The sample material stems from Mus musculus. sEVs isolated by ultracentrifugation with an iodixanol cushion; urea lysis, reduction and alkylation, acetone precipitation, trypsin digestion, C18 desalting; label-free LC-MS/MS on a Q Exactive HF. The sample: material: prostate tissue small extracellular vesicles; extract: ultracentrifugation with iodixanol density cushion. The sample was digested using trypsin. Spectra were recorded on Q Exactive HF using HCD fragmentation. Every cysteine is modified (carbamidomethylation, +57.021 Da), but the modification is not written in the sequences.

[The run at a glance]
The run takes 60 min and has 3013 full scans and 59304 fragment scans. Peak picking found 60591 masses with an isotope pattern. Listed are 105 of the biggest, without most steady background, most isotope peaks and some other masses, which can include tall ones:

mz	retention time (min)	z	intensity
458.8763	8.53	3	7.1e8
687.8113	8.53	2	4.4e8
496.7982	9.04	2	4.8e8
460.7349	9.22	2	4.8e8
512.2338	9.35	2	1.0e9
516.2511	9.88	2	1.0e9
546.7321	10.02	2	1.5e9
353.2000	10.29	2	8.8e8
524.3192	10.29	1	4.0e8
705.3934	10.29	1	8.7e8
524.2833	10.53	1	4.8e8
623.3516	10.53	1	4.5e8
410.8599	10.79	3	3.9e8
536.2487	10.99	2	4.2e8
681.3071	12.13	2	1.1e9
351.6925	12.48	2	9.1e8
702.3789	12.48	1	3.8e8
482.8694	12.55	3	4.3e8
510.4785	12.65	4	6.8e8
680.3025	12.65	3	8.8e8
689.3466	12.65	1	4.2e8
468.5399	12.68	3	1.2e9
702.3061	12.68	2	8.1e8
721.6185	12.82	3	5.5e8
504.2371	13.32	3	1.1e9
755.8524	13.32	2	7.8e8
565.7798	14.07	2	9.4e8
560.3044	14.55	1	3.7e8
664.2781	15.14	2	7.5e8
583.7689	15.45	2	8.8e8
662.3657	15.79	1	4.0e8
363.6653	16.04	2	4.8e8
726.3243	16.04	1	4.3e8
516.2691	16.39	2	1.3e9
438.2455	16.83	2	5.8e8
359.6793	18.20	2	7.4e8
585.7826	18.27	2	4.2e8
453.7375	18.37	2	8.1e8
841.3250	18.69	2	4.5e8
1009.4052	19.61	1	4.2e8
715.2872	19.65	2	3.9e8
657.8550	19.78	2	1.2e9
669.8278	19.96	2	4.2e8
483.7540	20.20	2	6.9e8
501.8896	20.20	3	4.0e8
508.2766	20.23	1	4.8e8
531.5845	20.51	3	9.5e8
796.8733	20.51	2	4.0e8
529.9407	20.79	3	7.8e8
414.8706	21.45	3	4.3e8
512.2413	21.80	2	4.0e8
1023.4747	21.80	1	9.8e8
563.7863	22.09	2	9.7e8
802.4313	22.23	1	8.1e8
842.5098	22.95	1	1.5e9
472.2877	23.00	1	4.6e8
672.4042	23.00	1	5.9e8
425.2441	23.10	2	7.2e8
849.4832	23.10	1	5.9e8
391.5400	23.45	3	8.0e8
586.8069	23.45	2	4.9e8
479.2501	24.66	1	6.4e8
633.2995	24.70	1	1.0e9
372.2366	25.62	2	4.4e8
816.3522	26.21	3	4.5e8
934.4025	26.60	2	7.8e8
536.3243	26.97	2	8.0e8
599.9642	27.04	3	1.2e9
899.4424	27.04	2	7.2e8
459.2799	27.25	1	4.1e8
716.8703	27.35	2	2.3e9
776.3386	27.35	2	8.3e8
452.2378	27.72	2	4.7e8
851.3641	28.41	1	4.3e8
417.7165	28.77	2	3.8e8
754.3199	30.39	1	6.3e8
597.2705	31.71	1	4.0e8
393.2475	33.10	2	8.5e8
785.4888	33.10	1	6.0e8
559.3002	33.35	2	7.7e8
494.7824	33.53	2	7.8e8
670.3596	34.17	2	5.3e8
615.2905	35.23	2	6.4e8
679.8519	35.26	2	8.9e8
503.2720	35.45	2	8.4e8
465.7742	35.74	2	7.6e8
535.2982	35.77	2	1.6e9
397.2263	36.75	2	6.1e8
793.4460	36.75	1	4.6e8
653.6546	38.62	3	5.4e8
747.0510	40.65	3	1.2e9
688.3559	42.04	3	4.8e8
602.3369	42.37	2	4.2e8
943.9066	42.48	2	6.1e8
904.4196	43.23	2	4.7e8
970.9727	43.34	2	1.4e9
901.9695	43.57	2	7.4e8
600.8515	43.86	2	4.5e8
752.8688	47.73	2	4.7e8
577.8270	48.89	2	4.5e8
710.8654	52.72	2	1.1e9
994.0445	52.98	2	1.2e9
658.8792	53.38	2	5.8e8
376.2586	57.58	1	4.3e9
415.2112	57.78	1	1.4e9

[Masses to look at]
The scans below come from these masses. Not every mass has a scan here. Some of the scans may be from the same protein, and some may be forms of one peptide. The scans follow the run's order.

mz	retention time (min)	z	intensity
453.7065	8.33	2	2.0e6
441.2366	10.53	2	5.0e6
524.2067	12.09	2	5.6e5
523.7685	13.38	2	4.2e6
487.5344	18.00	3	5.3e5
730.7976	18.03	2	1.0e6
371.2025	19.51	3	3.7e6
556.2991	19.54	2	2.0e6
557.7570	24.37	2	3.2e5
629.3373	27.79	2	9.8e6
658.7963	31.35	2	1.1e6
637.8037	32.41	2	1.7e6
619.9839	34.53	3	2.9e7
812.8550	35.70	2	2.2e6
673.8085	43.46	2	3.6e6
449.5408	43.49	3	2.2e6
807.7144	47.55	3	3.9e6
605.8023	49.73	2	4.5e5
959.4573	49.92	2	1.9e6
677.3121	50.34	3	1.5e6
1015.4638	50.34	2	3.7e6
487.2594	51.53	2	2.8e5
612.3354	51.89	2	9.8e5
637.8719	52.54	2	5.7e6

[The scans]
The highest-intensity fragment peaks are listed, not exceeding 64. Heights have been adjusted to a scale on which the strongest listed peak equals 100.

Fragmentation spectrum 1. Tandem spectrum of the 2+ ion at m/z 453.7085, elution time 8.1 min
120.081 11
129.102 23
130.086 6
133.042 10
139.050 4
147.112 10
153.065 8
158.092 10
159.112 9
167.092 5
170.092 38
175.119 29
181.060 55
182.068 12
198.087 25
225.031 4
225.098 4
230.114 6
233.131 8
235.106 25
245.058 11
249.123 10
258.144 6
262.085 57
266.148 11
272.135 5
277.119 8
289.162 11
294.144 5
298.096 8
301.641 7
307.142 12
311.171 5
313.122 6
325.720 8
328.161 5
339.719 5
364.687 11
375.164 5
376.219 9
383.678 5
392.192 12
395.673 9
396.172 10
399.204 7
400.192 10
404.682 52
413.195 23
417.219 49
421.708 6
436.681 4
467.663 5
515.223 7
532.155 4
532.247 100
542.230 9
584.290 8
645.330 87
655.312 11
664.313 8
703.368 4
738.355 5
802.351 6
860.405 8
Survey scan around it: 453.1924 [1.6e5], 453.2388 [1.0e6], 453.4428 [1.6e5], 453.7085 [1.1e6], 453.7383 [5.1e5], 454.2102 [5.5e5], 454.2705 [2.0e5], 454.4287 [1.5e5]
Identified fragments: 175.119 is y1 | 289.162 is y2 | 417.219 is y3 | 532.247 is y4 | 645.330 is y5 | 262.085 is b2 | 158.092 is y1-NH3 | 272.135 is y2-NH3 | 400.192 is y3-NH3 | 515.223 is y4-NH3 | 198.087 is b2-CH4SO | 245.058 is b2-NH3 | 311.171 is b3-CH4SO | 421.708 is precursor-CH4SO++
Peptide: NM[+15.9949]IDQNR (secure, 99%)

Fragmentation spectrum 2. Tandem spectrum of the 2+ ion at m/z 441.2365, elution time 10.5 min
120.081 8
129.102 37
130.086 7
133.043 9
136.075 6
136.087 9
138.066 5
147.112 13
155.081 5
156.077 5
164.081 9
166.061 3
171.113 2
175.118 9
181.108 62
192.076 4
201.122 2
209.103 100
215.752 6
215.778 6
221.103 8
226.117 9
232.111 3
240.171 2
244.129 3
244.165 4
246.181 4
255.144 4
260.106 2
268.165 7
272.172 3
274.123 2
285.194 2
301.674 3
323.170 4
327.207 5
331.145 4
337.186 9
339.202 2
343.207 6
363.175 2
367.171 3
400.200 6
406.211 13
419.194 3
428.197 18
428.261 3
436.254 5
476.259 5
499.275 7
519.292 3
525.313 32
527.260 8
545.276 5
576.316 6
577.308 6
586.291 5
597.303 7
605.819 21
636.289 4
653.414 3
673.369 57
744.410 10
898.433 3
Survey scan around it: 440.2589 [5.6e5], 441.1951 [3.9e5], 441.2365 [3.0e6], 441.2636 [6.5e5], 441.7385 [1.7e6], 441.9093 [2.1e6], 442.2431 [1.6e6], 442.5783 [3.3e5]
Identified fragments: -
Peptide: none found

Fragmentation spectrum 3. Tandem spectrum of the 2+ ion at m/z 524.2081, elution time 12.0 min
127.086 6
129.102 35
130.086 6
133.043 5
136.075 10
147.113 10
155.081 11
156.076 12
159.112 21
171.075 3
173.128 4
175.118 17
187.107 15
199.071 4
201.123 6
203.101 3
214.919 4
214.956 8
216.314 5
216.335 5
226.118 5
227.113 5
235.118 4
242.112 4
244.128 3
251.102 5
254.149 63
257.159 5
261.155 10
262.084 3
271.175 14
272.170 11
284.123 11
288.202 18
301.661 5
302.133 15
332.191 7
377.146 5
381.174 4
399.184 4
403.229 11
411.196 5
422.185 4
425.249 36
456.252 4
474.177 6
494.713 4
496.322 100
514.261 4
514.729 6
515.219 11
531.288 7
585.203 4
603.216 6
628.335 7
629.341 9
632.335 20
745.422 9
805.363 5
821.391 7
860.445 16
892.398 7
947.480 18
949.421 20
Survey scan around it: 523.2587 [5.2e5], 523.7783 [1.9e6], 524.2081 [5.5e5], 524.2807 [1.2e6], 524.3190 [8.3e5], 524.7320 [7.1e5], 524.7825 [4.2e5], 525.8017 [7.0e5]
Identified fragments: 156.076 is y1 | 227.113 is y2 | 474.177 is y4 | 603.216 is y5 | 585.203 is y5-H2O | 133.043 is imm(C(cam))
Peptide: EDSLESCAH (uncertain, 55%)

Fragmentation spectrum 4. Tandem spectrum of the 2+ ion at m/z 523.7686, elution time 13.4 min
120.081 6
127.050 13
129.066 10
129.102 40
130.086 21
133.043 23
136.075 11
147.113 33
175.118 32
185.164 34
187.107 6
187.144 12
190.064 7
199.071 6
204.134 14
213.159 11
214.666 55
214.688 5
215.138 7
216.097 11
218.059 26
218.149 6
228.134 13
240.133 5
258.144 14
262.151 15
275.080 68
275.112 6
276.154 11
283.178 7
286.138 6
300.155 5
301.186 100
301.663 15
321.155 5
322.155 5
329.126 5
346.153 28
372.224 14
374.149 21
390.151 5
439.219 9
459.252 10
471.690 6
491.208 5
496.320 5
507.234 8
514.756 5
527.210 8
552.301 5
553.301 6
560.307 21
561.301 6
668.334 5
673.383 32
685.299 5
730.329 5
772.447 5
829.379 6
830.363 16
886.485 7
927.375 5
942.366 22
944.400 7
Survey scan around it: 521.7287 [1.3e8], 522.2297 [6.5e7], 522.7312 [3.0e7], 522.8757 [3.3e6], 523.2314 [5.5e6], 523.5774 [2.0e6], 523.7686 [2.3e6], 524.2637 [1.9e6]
Identified fragments: 147.113 is y1 | 204.134 is y2 | 301.186 is y3 | 372.224 is y4 | 459.252 is y5 | 560.307 is y6 | 673.383 is y7 | 772.447 is y8 | 218.059 is b2 | 275.080 is b3 | 374.149 is b4 | 129.102 is y1-H2O | 130.086 is y1-NH3 | 187.107 is y2-NH3 | 283.178 is y3-H2O | 133.043 is a1 | 190.064 is a2 | 346.153 is a4 | 514.756 is precursor-H2O++ | 185.164 is internal VI-CO | 187.144 is internal IT-CO | 213.159 is internal VI | 215.138 is internal IT
Peptide: CGGVITSAPGK (secure, 99%)

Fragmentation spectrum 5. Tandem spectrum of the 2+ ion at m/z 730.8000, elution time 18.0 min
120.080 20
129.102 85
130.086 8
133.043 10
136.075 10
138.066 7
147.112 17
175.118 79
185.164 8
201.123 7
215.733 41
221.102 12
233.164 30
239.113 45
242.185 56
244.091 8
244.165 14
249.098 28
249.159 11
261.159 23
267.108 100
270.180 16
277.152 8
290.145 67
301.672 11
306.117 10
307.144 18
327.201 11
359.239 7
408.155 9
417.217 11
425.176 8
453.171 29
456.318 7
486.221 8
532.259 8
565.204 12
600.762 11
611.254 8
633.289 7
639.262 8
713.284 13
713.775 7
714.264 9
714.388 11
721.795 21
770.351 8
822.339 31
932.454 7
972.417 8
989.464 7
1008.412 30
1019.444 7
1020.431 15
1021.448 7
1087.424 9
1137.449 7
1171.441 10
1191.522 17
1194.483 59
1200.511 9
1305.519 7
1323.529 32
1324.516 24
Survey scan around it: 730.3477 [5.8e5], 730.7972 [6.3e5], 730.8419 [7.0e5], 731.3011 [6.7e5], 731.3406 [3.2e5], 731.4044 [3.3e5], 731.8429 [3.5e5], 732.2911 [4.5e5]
Identified fragments: 175.118 is y1 | 290.145 is y2 | 565.204 is y4 | 822.339 is y7 | 1008.412 is y8 | 1137.449 is y9 | 1194.483 is y10 | 1323.529 is y11 | 267.108 is b2 | 453.171 is b4 | 1171.441 is b10 | 1305.519 is y11-H2O | 249.098 is b2-H2O | 306.117 is b3-H2O | 239.113 is a2 | 425.176 is a4 | 721.795 is precursor-H2O++ | 201.123 is internal TV | 133.043 is imm(C(cam))
Peptide: HEGEWGTVCDDR (secure, 99%)

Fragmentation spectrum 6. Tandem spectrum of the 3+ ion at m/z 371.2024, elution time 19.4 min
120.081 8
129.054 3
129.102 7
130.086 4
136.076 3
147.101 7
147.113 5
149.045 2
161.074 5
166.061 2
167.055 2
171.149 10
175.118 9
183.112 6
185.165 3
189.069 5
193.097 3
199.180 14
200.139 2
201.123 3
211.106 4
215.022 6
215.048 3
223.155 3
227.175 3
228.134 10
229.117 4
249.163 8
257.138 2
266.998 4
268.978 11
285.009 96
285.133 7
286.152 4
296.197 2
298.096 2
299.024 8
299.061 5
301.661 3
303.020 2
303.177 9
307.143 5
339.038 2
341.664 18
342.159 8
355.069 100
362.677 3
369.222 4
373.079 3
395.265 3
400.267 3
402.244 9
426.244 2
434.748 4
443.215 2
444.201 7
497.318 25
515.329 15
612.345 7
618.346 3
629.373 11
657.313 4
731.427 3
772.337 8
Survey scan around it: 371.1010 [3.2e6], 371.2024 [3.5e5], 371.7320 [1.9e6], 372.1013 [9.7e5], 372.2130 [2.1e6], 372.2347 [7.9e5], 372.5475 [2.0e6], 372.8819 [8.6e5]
Identified fragments: 147.113 is y1 | 307.143 is y2 | 444.201 is y3 | 657.313 is y5 | 772.337 is y6 | 443.215 is y7++ | 227.175 is b2 | 129.102 is y1-H2O | 130.086 is y1-NH3 | 199.180 is a2
Peptide: ILLDNVHCK (probable, 90%)

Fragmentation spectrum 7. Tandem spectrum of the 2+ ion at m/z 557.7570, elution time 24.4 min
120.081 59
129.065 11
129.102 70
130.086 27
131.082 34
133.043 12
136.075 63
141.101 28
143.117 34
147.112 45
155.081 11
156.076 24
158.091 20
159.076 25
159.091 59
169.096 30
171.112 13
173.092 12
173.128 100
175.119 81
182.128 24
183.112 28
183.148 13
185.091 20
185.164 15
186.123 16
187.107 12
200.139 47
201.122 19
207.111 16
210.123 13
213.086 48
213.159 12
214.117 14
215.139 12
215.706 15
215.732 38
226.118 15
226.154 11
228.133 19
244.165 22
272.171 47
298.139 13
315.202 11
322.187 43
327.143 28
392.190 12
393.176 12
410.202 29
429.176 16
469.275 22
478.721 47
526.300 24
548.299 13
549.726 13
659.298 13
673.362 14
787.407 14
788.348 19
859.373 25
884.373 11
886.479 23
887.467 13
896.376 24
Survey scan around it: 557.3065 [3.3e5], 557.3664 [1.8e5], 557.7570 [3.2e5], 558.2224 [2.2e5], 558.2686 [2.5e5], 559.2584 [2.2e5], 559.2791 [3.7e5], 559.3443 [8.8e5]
Identified fragments: 147.112 is y1 | 659.298 is y5 | 788.348 is y6 | 859.373 is y7 | 478.721 is y8++ | 159.076 is b2 | 129.102 is y1-H2O | 130.086 is y1-NH3 | 131.082 is a2 | 228.133 is a3 | 298.139 is internal PAE | 120.081 is imm(F) | 136.075 is imm(Y)
Peptide: SAPAESYFDK (probable, 85%)

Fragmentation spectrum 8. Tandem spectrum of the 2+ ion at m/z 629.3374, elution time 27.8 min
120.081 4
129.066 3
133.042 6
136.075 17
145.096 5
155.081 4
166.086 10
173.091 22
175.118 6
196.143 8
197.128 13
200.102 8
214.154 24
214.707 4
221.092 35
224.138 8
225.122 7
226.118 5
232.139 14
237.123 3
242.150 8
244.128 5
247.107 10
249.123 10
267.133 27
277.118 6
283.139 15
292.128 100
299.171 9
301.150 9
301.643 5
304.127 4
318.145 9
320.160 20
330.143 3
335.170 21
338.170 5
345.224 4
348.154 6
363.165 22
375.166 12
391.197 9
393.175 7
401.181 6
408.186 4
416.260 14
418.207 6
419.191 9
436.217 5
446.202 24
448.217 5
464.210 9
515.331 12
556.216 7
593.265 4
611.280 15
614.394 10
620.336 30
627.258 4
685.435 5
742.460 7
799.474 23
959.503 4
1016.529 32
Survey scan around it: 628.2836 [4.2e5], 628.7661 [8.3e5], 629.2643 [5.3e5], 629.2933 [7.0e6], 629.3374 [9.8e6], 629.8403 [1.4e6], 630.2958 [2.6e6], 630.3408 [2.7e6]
Identified fragments: 175.118 is y1 | 232.139 is y2 | 345.224 is y3 | 416.260 is y4 | 515.331 is y5 | 614.394 is y6 | 685.435 is y7 | 742.460 is y8 | 799.474 is y9 | 959.503 is y10 | 1016.529 is y11 | 242.150 is b2 | 299.171 is b3 | 224.138 is b2-H2O | 225.122 is b2-NH3 | 556.216 is b6-NH3 | 627.258 is b7-NH3 | 214.154 is a2 | 620.336 is precursor-H2O++ | 133.042 is imm(C(cam))
Peptide: QLGCGGAVVAIGR (probable, 90%)

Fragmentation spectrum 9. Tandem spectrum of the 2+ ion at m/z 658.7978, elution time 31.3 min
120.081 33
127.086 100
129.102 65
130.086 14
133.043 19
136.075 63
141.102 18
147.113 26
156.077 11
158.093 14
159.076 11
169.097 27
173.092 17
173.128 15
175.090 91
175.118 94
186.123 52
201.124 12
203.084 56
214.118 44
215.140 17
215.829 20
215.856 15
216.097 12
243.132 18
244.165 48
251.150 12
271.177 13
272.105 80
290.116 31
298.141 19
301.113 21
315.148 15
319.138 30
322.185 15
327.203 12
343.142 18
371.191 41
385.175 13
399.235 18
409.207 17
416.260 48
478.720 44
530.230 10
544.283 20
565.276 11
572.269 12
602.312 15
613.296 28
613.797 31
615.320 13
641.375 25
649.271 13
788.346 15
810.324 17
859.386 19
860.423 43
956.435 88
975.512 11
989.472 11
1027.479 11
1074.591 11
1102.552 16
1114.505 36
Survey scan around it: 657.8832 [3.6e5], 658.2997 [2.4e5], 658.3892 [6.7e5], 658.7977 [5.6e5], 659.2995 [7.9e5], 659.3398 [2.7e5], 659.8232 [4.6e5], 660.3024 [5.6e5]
Relative to scan 7, this peptide measures about 202.08 Da heavier. Shared peaks include scan 7's y1, y6, y7 and y8++.
Identified fragments: 147.113 is y1 | 409.207 is y3 | 572.269 is y4 | 788.346 is y6 | 859.386 is y7 | 956.435 is y8 | 478.720 is y8++ | 1027.479 is y9 | 1114.505 is y10 | 203.084 is b2 | 290.116 is b3 | 129.102 is y1-H2O | 130.086 is y1-NH3 | 272.105 is b3-H2O | 343.142 is b4-H2O | 175.090 is a2 | 298.141 is internal PAE | 120.081 is imm(F) | 136.075 is imm(Y)
Peptide: AMSAPAESYFDK (secure, 99%)

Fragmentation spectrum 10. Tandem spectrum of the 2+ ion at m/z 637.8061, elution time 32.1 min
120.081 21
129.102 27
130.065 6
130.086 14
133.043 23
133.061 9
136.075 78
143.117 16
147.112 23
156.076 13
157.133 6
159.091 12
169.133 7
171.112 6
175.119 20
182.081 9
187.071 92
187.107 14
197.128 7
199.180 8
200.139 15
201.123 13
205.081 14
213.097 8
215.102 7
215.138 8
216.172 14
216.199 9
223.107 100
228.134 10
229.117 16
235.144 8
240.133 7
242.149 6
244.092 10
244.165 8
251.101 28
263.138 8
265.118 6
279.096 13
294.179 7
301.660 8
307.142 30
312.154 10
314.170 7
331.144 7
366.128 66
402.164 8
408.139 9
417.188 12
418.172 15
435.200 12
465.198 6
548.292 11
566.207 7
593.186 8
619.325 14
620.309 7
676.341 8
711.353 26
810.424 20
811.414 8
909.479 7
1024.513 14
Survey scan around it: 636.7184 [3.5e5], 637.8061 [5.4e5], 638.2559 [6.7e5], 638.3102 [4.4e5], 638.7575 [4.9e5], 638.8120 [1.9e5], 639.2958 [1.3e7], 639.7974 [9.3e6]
Identified fragments: 147.112 is y1 | 307.142 is y2 | 435.200 is y3 | 548.292 is y4 | 711.353 is y5 | 810.424 is y6 | 909.479 is y7 | 1024.513 is y8 | 251.101 is b2 | 366.128 is b3 | 465.198 is b4 | 129.102 is y1-H2O | 130.086 is y1-NH3 | 417.188 is y3-H2O | 418.172 is y3-NH3 | 223.107 is a2 | 187.107 is internal DV-CO | 215.102 is internal DV | 235.144 is internal VY-CO | 242.149 is internal LQ | 263.138 is internal VY | 279.096 is internal YD | 314.170 is internal DVV | 133.043 is imm(C(cam)) | 136.075 is imm(Y)
Peptide: SYDVVYLQCK (secure, 99%)

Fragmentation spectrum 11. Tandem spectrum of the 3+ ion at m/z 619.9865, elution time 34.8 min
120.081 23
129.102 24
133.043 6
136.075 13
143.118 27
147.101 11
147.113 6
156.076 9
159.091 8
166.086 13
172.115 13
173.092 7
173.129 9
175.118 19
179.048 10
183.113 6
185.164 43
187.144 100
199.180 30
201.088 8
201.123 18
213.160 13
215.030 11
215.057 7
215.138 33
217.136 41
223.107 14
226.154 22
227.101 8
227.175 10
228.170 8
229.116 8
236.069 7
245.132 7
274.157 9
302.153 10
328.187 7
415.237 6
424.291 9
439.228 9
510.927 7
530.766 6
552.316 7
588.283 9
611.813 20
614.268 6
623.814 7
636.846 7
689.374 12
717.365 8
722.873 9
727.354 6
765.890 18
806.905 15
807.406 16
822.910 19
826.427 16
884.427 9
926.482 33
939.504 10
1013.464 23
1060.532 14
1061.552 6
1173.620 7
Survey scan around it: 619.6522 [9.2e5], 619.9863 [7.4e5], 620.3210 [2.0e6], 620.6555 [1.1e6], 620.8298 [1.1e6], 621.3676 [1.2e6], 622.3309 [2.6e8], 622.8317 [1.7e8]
Identified fragments: 175.118 is y1 | 926.482 is y9 | 717.365 is y13++ | 765.890 is y14++ | 510.927 is y14+++ | 213.160 is b2 | 328.187 is b3 | 185.164 is a2 | 136.075 is imm(Y) | 159.091 is imm(W)
Peptide: VIDPESYKPSGGWAPVR (favoured, 65%)

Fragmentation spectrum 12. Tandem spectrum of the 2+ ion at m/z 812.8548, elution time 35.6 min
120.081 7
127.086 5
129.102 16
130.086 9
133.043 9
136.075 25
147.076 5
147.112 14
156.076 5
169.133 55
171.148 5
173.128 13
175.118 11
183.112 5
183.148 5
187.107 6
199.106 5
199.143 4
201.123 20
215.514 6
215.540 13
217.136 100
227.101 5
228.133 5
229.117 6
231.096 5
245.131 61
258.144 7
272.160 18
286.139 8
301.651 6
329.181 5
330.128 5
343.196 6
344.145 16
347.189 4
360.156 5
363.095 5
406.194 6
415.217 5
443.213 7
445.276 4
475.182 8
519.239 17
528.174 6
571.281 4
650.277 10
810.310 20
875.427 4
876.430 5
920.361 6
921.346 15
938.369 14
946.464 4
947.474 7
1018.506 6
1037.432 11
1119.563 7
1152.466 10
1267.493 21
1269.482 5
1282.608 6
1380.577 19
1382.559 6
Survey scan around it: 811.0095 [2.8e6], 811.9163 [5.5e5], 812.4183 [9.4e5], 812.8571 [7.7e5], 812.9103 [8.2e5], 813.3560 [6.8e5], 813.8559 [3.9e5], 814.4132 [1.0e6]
Identified fragments: 147.112 is y1 | 347.189 is y3 | 519.239 is y5 | 650.277 is y6 | 810.310 is y7 | 938.369 is y8 | 1037.432 is y9 | 1152.466 is y10 | 1267.493 is y11 | 1380.577 is y12 | 245.131 is b2 | 129.102 is y1-H2O | 130.086 is y1-NH3 | 201.123 is y2-NH3 | 329.181 is y3-H2O | 920.361 is y8-H2O | 921.346 is y8-NH3 | 217.136 is a2 | 228.133 is internal VQ | 229.117 is internal LD | 330.128 is internal DDV | 344.145 is internal LDD | 360.156 is internal MLD | 443.213 is internal LDDV | 475.182 is internal MLDD | 133.043 is imm(C(cam))
Peptide: IMLDDVQCMGDEAK (secure, 99%)

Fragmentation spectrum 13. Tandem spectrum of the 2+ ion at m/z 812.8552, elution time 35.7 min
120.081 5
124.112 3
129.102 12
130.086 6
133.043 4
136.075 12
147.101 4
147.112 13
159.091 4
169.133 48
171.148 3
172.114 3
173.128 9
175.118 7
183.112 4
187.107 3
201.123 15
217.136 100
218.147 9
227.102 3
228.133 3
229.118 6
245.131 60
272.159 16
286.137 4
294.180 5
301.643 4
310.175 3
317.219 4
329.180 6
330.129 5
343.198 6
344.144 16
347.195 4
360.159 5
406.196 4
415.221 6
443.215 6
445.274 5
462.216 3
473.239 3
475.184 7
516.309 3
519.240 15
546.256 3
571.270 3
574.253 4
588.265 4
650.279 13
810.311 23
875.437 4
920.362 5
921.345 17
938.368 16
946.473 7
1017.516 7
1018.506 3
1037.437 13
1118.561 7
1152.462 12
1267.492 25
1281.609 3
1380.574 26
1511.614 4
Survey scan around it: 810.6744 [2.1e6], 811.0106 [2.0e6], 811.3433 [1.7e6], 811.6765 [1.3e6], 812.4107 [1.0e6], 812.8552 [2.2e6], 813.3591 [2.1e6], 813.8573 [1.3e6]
Same precursor as scan 12 and at about the same time. Shared peaks include scan 12's y5, y6, y7, y8, y9, y10, y11 and y12.
Identified fragments: 147.112 is y1 | 218.147 is y2 | 347.195 is y3 | 462.216 is y4 | 519.240 is y5 | 650.279 is y6 | 810.311 is y7 | 938.368 is y8 | 1037.437 is y9 | 1152.462 is y10 | 1267.492 is y11 | 1380.574 is y12 | 1511.614 is y13 | 245.131 is b2 | 473.239 is b4 | 588.265 is b5 | 129.102 is y1-H2O | 130.086 is y1-NH3 | 201.123 is y2-NH3 | 329.180 is y3-H2O | 920.362 is y8-H2O | 921.345 is y8-NH3 | 217.136 is a2 | 228.133 is internal VQ | 229.118 is internal LD | 330.129 is internal DDV | 344.144 is internal LDD | 360.159 is internal MLD | 443.215 is internal LDDV | 475.184 is internal MLDD | 133.043 is imm(C(cam))
Peptide: IMLDDVQCMGDEAK (secure, 99%)

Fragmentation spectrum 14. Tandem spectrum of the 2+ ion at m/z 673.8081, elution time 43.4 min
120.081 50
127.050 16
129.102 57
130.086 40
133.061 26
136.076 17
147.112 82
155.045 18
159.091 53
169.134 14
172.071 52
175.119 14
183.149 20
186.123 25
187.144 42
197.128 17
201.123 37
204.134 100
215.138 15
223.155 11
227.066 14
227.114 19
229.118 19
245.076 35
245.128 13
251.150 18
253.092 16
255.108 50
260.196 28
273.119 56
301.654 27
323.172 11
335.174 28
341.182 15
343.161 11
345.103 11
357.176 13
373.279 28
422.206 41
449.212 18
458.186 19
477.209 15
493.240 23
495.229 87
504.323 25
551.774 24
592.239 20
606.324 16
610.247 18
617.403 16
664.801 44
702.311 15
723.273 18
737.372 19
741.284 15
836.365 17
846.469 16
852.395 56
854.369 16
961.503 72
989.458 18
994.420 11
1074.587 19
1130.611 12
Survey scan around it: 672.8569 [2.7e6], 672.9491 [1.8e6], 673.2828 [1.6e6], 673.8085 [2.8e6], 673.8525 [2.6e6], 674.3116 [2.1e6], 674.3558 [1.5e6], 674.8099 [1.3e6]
Identified fragments: 147.112 is y1 | 204.134 is y2 | 335.174 is y3 | 422.206 is y4 | 493.240 is y5 | 606.324 is y6 | 737.372 is y7 | 852.395 is y8 | 989.458 is y9 | 551.774 is y10++ | 245.076 is b2 | 610.247 is b5 | 741.284 is b6 | 854.369 is b7 | 129.102 is y1-H2O | 130.086 is y1-NH3 | 186.123 is y2-H2O | 227.066 is b2-H2O | 477.209 is b4-H2O | 592.239 is b5-H2O | 723.273 is b6-H2O | 836.365 is b7-H2O | 994.420 is b9-H2O | 664.801 is precursor-H2O++ | 201.123 is internal DL-CO | 223.155 is internal LH-CO | 229.118 is internal DL | 251.150 is internal LH | 253.092 is internal HD
Peptide: EDLHDMLASMGK (secure, 99%)

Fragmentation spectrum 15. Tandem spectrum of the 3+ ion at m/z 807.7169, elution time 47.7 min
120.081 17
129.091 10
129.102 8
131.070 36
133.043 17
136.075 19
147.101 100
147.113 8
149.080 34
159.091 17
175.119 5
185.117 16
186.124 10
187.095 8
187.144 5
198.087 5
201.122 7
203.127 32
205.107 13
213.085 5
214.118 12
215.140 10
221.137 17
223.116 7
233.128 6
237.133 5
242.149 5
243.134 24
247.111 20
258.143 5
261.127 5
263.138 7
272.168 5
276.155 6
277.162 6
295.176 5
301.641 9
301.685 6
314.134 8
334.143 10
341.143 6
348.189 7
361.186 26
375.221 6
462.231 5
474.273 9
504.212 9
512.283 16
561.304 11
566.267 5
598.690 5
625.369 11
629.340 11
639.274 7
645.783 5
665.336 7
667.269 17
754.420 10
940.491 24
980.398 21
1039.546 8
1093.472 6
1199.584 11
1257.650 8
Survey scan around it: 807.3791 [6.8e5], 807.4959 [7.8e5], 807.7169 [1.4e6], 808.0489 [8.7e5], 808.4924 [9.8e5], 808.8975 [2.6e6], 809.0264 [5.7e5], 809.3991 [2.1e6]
Identified fragments: 147.113 is y1 | 276.155 is y2 | 375.221 is y3 | 512.283 is y4 | 625.369 is y5 | 754.420 is y6 | 940.491 is y7 | 1039.546 is y8 | 1199.584 is y9 | 261.127 is b2 | 504.212 is b4 | 667.269 is b5 | 980.398 is b8 | 1093.472 is b9 | 129.102 is y1-H2O | 258.143 is y2-H2O | 462.231 is y7-NH3++ | 233.128 is a2 | 639.274 is a5 | 314.134 is internal PTD | 341.143 is internal PEN | 133.043 is imm(C(cam)) | 136.075 is imm(Y) | 159.091 is imm(W)
Peptide: YPENYPTDIQCVWEIHVEK picked at isotope +1 (secure, 99%)

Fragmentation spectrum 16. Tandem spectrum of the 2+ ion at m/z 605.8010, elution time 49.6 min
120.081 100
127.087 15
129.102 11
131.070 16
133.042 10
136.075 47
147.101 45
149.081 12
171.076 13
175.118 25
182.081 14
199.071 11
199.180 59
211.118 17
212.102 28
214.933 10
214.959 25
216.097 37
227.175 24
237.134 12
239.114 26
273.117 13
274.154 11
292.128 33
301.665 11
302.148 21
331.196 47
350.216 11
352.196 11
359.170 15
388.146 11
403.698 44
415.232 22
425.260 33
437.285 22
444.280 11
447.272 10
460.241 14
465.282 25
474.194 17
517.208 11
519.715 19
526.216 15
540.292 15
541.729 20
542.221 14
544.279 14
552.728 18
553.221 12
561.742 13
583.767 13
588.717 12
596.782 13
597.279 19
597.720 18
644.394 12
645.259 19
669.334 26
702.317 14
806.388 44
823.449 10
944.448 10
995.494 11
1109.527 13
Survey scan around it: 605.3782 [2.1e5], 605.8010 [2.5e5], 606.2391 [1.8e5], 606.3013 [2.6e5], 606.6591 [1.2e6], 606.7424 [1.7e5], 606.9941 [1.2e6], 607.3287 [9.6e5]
Identified fragments: 175.118 is y1 | 425.260 is y3 | 540.292 is y4 | 669.334 is y5 | 806.388 is y6 | 403.698 is y6++ | 460.241 is y7++ | 292.128 is b3 | 597.279 is precursor-NH3++ | 120.081 is imm(F)
Peptide: SGFIHEDHLR (secure, 99%)

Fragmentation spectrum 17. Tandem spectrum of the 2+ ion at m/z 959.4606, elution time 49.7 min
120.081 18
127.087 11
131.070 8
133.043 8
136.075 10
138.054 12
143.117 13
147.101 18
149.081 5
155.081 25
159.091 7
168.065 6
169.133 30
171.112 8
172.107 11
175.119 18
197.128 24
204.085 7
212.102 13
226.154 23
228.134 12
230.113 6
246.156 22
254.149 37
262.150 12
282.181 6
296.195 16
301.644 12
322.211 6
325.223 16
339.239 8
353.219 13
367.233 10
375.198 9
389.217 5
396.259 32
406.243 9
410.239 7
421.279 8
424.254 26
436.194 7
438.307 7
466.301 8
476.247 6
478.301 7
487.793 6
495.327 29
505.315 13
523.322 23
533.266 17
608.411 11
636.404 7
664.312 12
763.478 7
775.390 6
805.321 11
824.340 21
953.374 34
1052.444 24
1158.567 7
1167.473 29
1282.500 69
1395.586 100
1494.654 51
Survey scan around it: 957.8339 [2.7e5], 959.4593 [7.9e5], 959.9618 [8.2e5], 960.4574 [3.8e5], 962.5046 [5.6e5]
Identified fragments: 175.119 is y1 | 246.156 is y2 | 375.198 is y3 | 476.247 is y4 | 533.266 is y5 | 664.312 is y6 | 824.340 is y7 | 953.374 is y8 | 1052.444 is y9 | 1167.473 is y10 | 1282.500 is y11 | 1395.586 is y12 | 1494.654 is y13 | 171.112 is b2 | 228.134 is b3 | 424.254 is b5 | 523.322 is b6 | 636.404 is b7 | 406.243 is b5-H2O | 505.315 is b6-H2O | 143.117 is a2 | 396.259 is a5 | 495.327 is a6 | 608.411 is a7 | 127.087 is internal GP-CO | 155.081 is internal GP | 169.133 is internal PV-CO | 197.128 is internal PV | 254.149 is internal GPV | 296.195 is internal PVV | 353.219 is internal GPVV | 367.233 is internal LGPV | 133.043 is imm(C(cam))
Peptide: GLGPVVLDDVECMGTEAR (secure, 99%)

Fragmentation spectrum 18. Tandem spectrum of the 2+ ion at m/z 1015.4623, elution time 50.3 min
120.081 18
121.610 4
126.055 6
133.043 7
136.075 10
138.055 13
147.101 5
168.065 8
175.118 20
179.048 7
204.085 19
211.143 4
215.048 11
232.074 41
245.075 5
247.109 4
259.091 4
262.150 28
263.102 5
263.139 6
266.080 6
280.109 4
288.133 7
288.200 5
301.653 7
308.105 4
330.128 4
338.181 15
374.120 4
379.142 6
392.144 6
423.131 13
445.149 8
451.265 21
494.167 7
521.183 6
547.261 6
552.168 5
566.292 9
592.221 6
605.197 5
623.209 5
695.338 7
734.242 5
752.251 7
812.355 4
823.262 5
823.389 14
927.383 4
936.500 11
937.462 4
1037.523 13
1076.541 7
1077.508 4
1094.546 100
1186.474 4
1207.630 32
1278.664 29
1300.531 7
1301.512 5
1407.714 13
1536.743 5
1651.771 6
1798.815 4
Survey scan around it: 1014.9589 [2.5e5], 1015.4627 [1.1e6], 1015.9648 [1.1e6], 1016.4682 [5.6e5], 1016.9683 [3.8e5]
Identified fragments: 175.118 is y1 | 288.200 is y2 | 451.265 is y3 | 566.292 is y4 | 695.338 is y5 | 823.389 is y6 | 1037.523 is y8 | 1094.546 is y9 | 1207.630 is y10 | 1278.664 is y11 | 1407.714 is y12 | 1536.743 is y13 | 1651.771 is y14 | 232.074 is b2 | 379.142 is b3 | 494.167 is b4 | 623.209 is b5 | 752.251 is b6 | 1076.541 is y9-H2O | 1077.508 is y9-NH3 | 605.197 is b5-H2O | 734.242 is b6-H2O | 245.075 is internal DE | 259.091 is internal EE | 263.102 is internal FD | 280.109 is internal CF-CO | 308.105 is internal CF | 330.128 is internal EEA | 374.120 is internal DEE | 392.144 is internal FDE | 423.131 is internal CFD | 521.183 is internal FDEE | 120.081 is imm(F) | 133.043 is imm(C(cam)) | 136.075 is imm(Y)
Peptide: ACFDEEAIGTIQEDYLR (secure, 99%)

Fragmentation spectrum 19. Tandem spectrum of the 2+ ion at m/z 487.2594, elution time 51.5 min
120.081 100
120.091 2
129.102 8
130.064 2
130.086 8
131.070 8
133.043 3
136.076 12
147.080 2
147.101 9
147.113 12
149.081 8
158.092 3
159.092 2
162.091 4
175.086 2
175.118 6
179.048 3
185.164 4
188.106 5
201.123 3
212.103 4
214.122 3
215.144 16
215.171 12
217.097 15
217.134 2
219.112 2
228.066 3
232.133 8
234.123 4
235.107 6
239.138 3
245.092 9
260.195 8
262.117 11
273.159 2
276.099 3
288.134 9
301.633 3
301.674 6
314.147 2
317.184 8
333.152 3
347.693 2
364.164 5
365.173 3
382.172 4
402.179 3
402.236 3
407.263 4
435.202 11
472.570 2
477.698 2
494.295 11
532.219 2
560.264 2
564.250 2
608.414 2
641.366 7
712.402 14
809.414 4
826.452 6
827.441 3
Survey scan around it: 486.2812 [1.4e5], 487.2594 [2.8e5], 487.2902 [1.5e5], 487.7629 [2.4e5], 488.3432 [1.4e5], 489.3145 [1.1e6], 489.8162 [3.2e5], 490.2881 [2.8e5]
Identified fragments: 147.113 is y1 | 260.195 is y2 | 407.263 is y3 | 494.295 is y4 | 641.366 is y5 | 712.402 is y6 | 826.452 is y7 | 262.117 is b2 | 333.152 is b3 | 129.102 is y1-H2O | 130.086 is y1-NH3 | 239.138 is y4-NH3++ | 347.693 is y6-H2O++ | 245.092 is b2-NH3 | 234.123 is a2 | 217.097 is internal FS-H2O | 219.112 is internal AF | 235.107 is internal FS | 364.164 is internal FSF-H2O | 382.172 is internal FSF | 120.081 is imm(F)
Peptide: FNAFSFLK (secure, 99%)

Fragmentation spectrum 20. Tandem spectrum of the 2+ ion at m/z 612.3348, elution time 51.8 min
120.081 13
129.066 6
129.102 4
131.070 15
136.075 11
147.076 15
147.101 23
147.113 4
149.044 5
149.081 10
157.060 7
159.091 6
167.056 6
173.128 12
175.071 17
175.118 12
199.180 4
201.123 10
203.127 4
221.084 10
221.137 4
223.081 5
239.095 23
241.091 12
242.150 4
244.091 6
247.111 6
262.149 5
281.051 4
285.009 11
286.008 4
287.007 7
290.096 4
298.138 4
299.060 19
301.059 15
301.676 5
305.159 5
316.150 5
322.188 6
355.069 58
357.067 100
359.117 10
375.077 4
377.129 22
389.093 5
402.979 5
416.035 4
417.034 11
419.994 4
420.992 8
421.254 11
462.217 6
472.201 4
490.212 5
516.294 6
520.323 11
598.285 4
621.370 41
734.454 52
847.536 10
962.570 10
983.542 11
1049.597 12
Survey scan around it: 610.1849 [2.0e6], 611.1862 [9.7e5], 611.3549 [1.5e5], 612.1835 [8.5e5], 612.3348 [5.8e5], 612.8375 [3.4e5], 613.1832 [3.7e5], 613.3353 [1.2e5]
Identified fragments: 175.118 is y1 | 322.188 is y2 | 421.254 is y3 | 520.323 is y4 | 621.370 is y5 | 734.454 is y6 | 847.536 is y7 | 962.570 is y8 | 1049.597 is y9 | 175.071 is b2 | 377.129 is b4 | 490.212 is b5 | 305.159 is y2-NH3 | 516.294 is y9-H2O++ | 157.060 is b2-H2O | 244.091 is b3-H2O | 359.117 is b4-H2O | 472.201 is b5-H2O | 147.076 is a2 | 462.217 is a5 | 290.096 is internal SSD | 298.138 is internal SDI-H2O | 316.150 is internal SDI | 120.081 is imm(F)
Peptide: SSSDILTVVFR (secure, 99%)

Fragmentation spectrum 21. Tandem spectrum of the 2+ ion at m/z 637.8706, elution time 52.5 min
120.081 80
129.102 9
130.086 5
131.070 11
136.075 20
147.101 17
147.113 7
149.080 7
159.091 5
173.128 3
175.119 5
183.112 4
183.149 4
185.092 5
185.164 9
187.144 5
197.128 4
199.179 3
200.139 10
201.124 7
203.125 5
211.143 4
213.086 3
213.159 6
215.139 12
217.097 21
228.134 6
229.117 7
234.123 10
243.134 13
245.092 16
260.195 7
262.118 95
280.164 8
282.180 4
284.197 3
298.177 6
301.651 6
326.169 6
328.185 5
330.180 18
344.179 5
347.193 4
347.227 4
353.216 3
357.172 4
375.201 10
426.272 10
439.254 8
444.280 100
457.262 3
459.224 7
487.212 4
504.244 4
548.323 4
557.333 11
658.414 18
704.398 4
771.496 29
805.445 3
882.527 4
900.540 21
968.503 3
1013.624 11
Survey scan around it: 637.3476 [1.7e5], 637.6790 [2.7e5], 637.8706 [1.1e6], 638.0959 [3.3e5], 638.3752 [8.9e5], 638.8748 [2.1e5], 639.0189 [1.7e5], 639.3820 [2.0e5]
Identified fragments: 147.113 is y1 | 260.195 is y2 | 347.227 is y3 | 444.280 is y4 | 658.414 is y6 | 771.496 is y7 | 900.540 is y8 | 1013.624 is y9 | 262.118 is b2 | 375.201 is b3 | 504.244 is b4 | 129.102 is y1-H2O | 130.086 is y1-NH3 | 426.272 is y4-H2O | 882.527 is y8-H2O | 245.092 is b2-NH3 | 487.212 is b4-NH3 | 234.123 is a2 | 173.128 is internal SL-CO | 183.112 is internal SL-H2O | 183.149 is internal IP-CO | 185.092 is internal PS | 187.144 is internal LT-CO | 197.128 is internal LT-H2O | 200.139 is internal NI-CO | 201.124 is internal SL | 211.143 is internal IP | 215.139 is internal LT | 228.134 is internal NI | 243.134 is internal IE | 280.164 is internal IPS-H2O | 298.177 is internal IPS | 326.169 is internal ELT-H2O | 344.179 is internal ELT | 457.262 is internal IELT | 120.081 is imm(F)
Peptide: FNIELTIPSLK (secure, 99%)

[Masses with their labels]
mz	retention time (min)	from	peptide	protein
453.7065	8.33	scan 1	NM[+15.9949]IDQNR	Myl9 (or a close relative)
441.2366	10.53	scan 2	unlabelled	-
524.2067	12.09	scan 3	EDSLESCAH (uncertain)	Cdcp3, if the peptide is right
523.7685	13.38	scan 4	CGGVITSAPGK	Cdcp3
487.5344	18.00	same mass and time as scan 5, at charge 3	HEGEWGTVCDDR	Cdcp3
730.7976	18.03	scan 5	HEGEWGTVCDDR	Cdcp3
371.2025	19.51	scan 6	ILLDNVHCK	Cdcp3
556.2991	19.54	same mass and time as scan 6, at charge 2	ILLDNVHCK	Cdcp3
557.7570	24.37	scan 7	SAPAESYFDK	Cdcp3
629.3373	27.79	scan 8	QLGCGGAVVAIGR	Cdcp3
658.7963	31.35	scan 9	AMSAPAESYFDK	Cdcp3
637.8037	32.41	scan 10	SYDVVYLQCK	Cdcp3
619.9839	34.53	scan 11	VIDPESYKPSGGWAPVR (uncertain)	Cdcp3, if the peptide is right
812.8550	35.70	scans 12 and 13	IMLDDVQCMGDEAK	Cdcp3
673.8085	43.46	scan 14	EDLHDMLASMGK	a variant or close relative of Myl9
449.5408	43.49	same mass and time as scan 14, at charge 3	EDLHDMLASMGK	a variant or close relative of Myl9
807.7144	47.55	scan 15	YPENYPTDIQCVWEIHVEK picked at isotope +1	Cdcp3
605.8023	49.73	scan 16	SGFIHEDHLR	Myl9
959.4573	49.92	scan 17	GLGPVVLDDVECMGTEAR	Cdcp3
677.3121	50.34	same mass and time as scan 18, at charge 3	ACFDEEAIGTIQEDYLR	a variant or close relative of Myl9
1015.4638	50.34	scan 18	ACFDEEAIGTIQEDYLR	a variant or close relative of Myl9
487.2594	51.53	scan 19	FNAFSFLK	Cdcp3
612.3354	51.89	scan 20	SSSDILTVVFR	Cdcp3
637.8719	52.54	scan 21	FNIELTIPSLK	Cdcp3

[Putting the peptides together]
- Scans 1, 14, 16 and 18: 4 peptides of Myosin regulatory light polypeptide 9 (Myl9, Q9CQ19) or of its close relatives.
- Scans 4, 5, 6, 7, 8, 9, 10, 12, 13, 15, 17, 19, 20 and 21: 13 peptides of Scavenger receptor cysteine-rich domain-containing protein DMBT1 (Cdcp3, A0A1L1SUH6). These scans cover residues 416-424, 482-492, 898-916, 966-976, 1157-1167, 1289-1300, 1305-1318, 1522-1534, 1540-1557, 2323-2334 and 2625-2642 of its 2696 residues. Scans 3 and 11 may belong here too.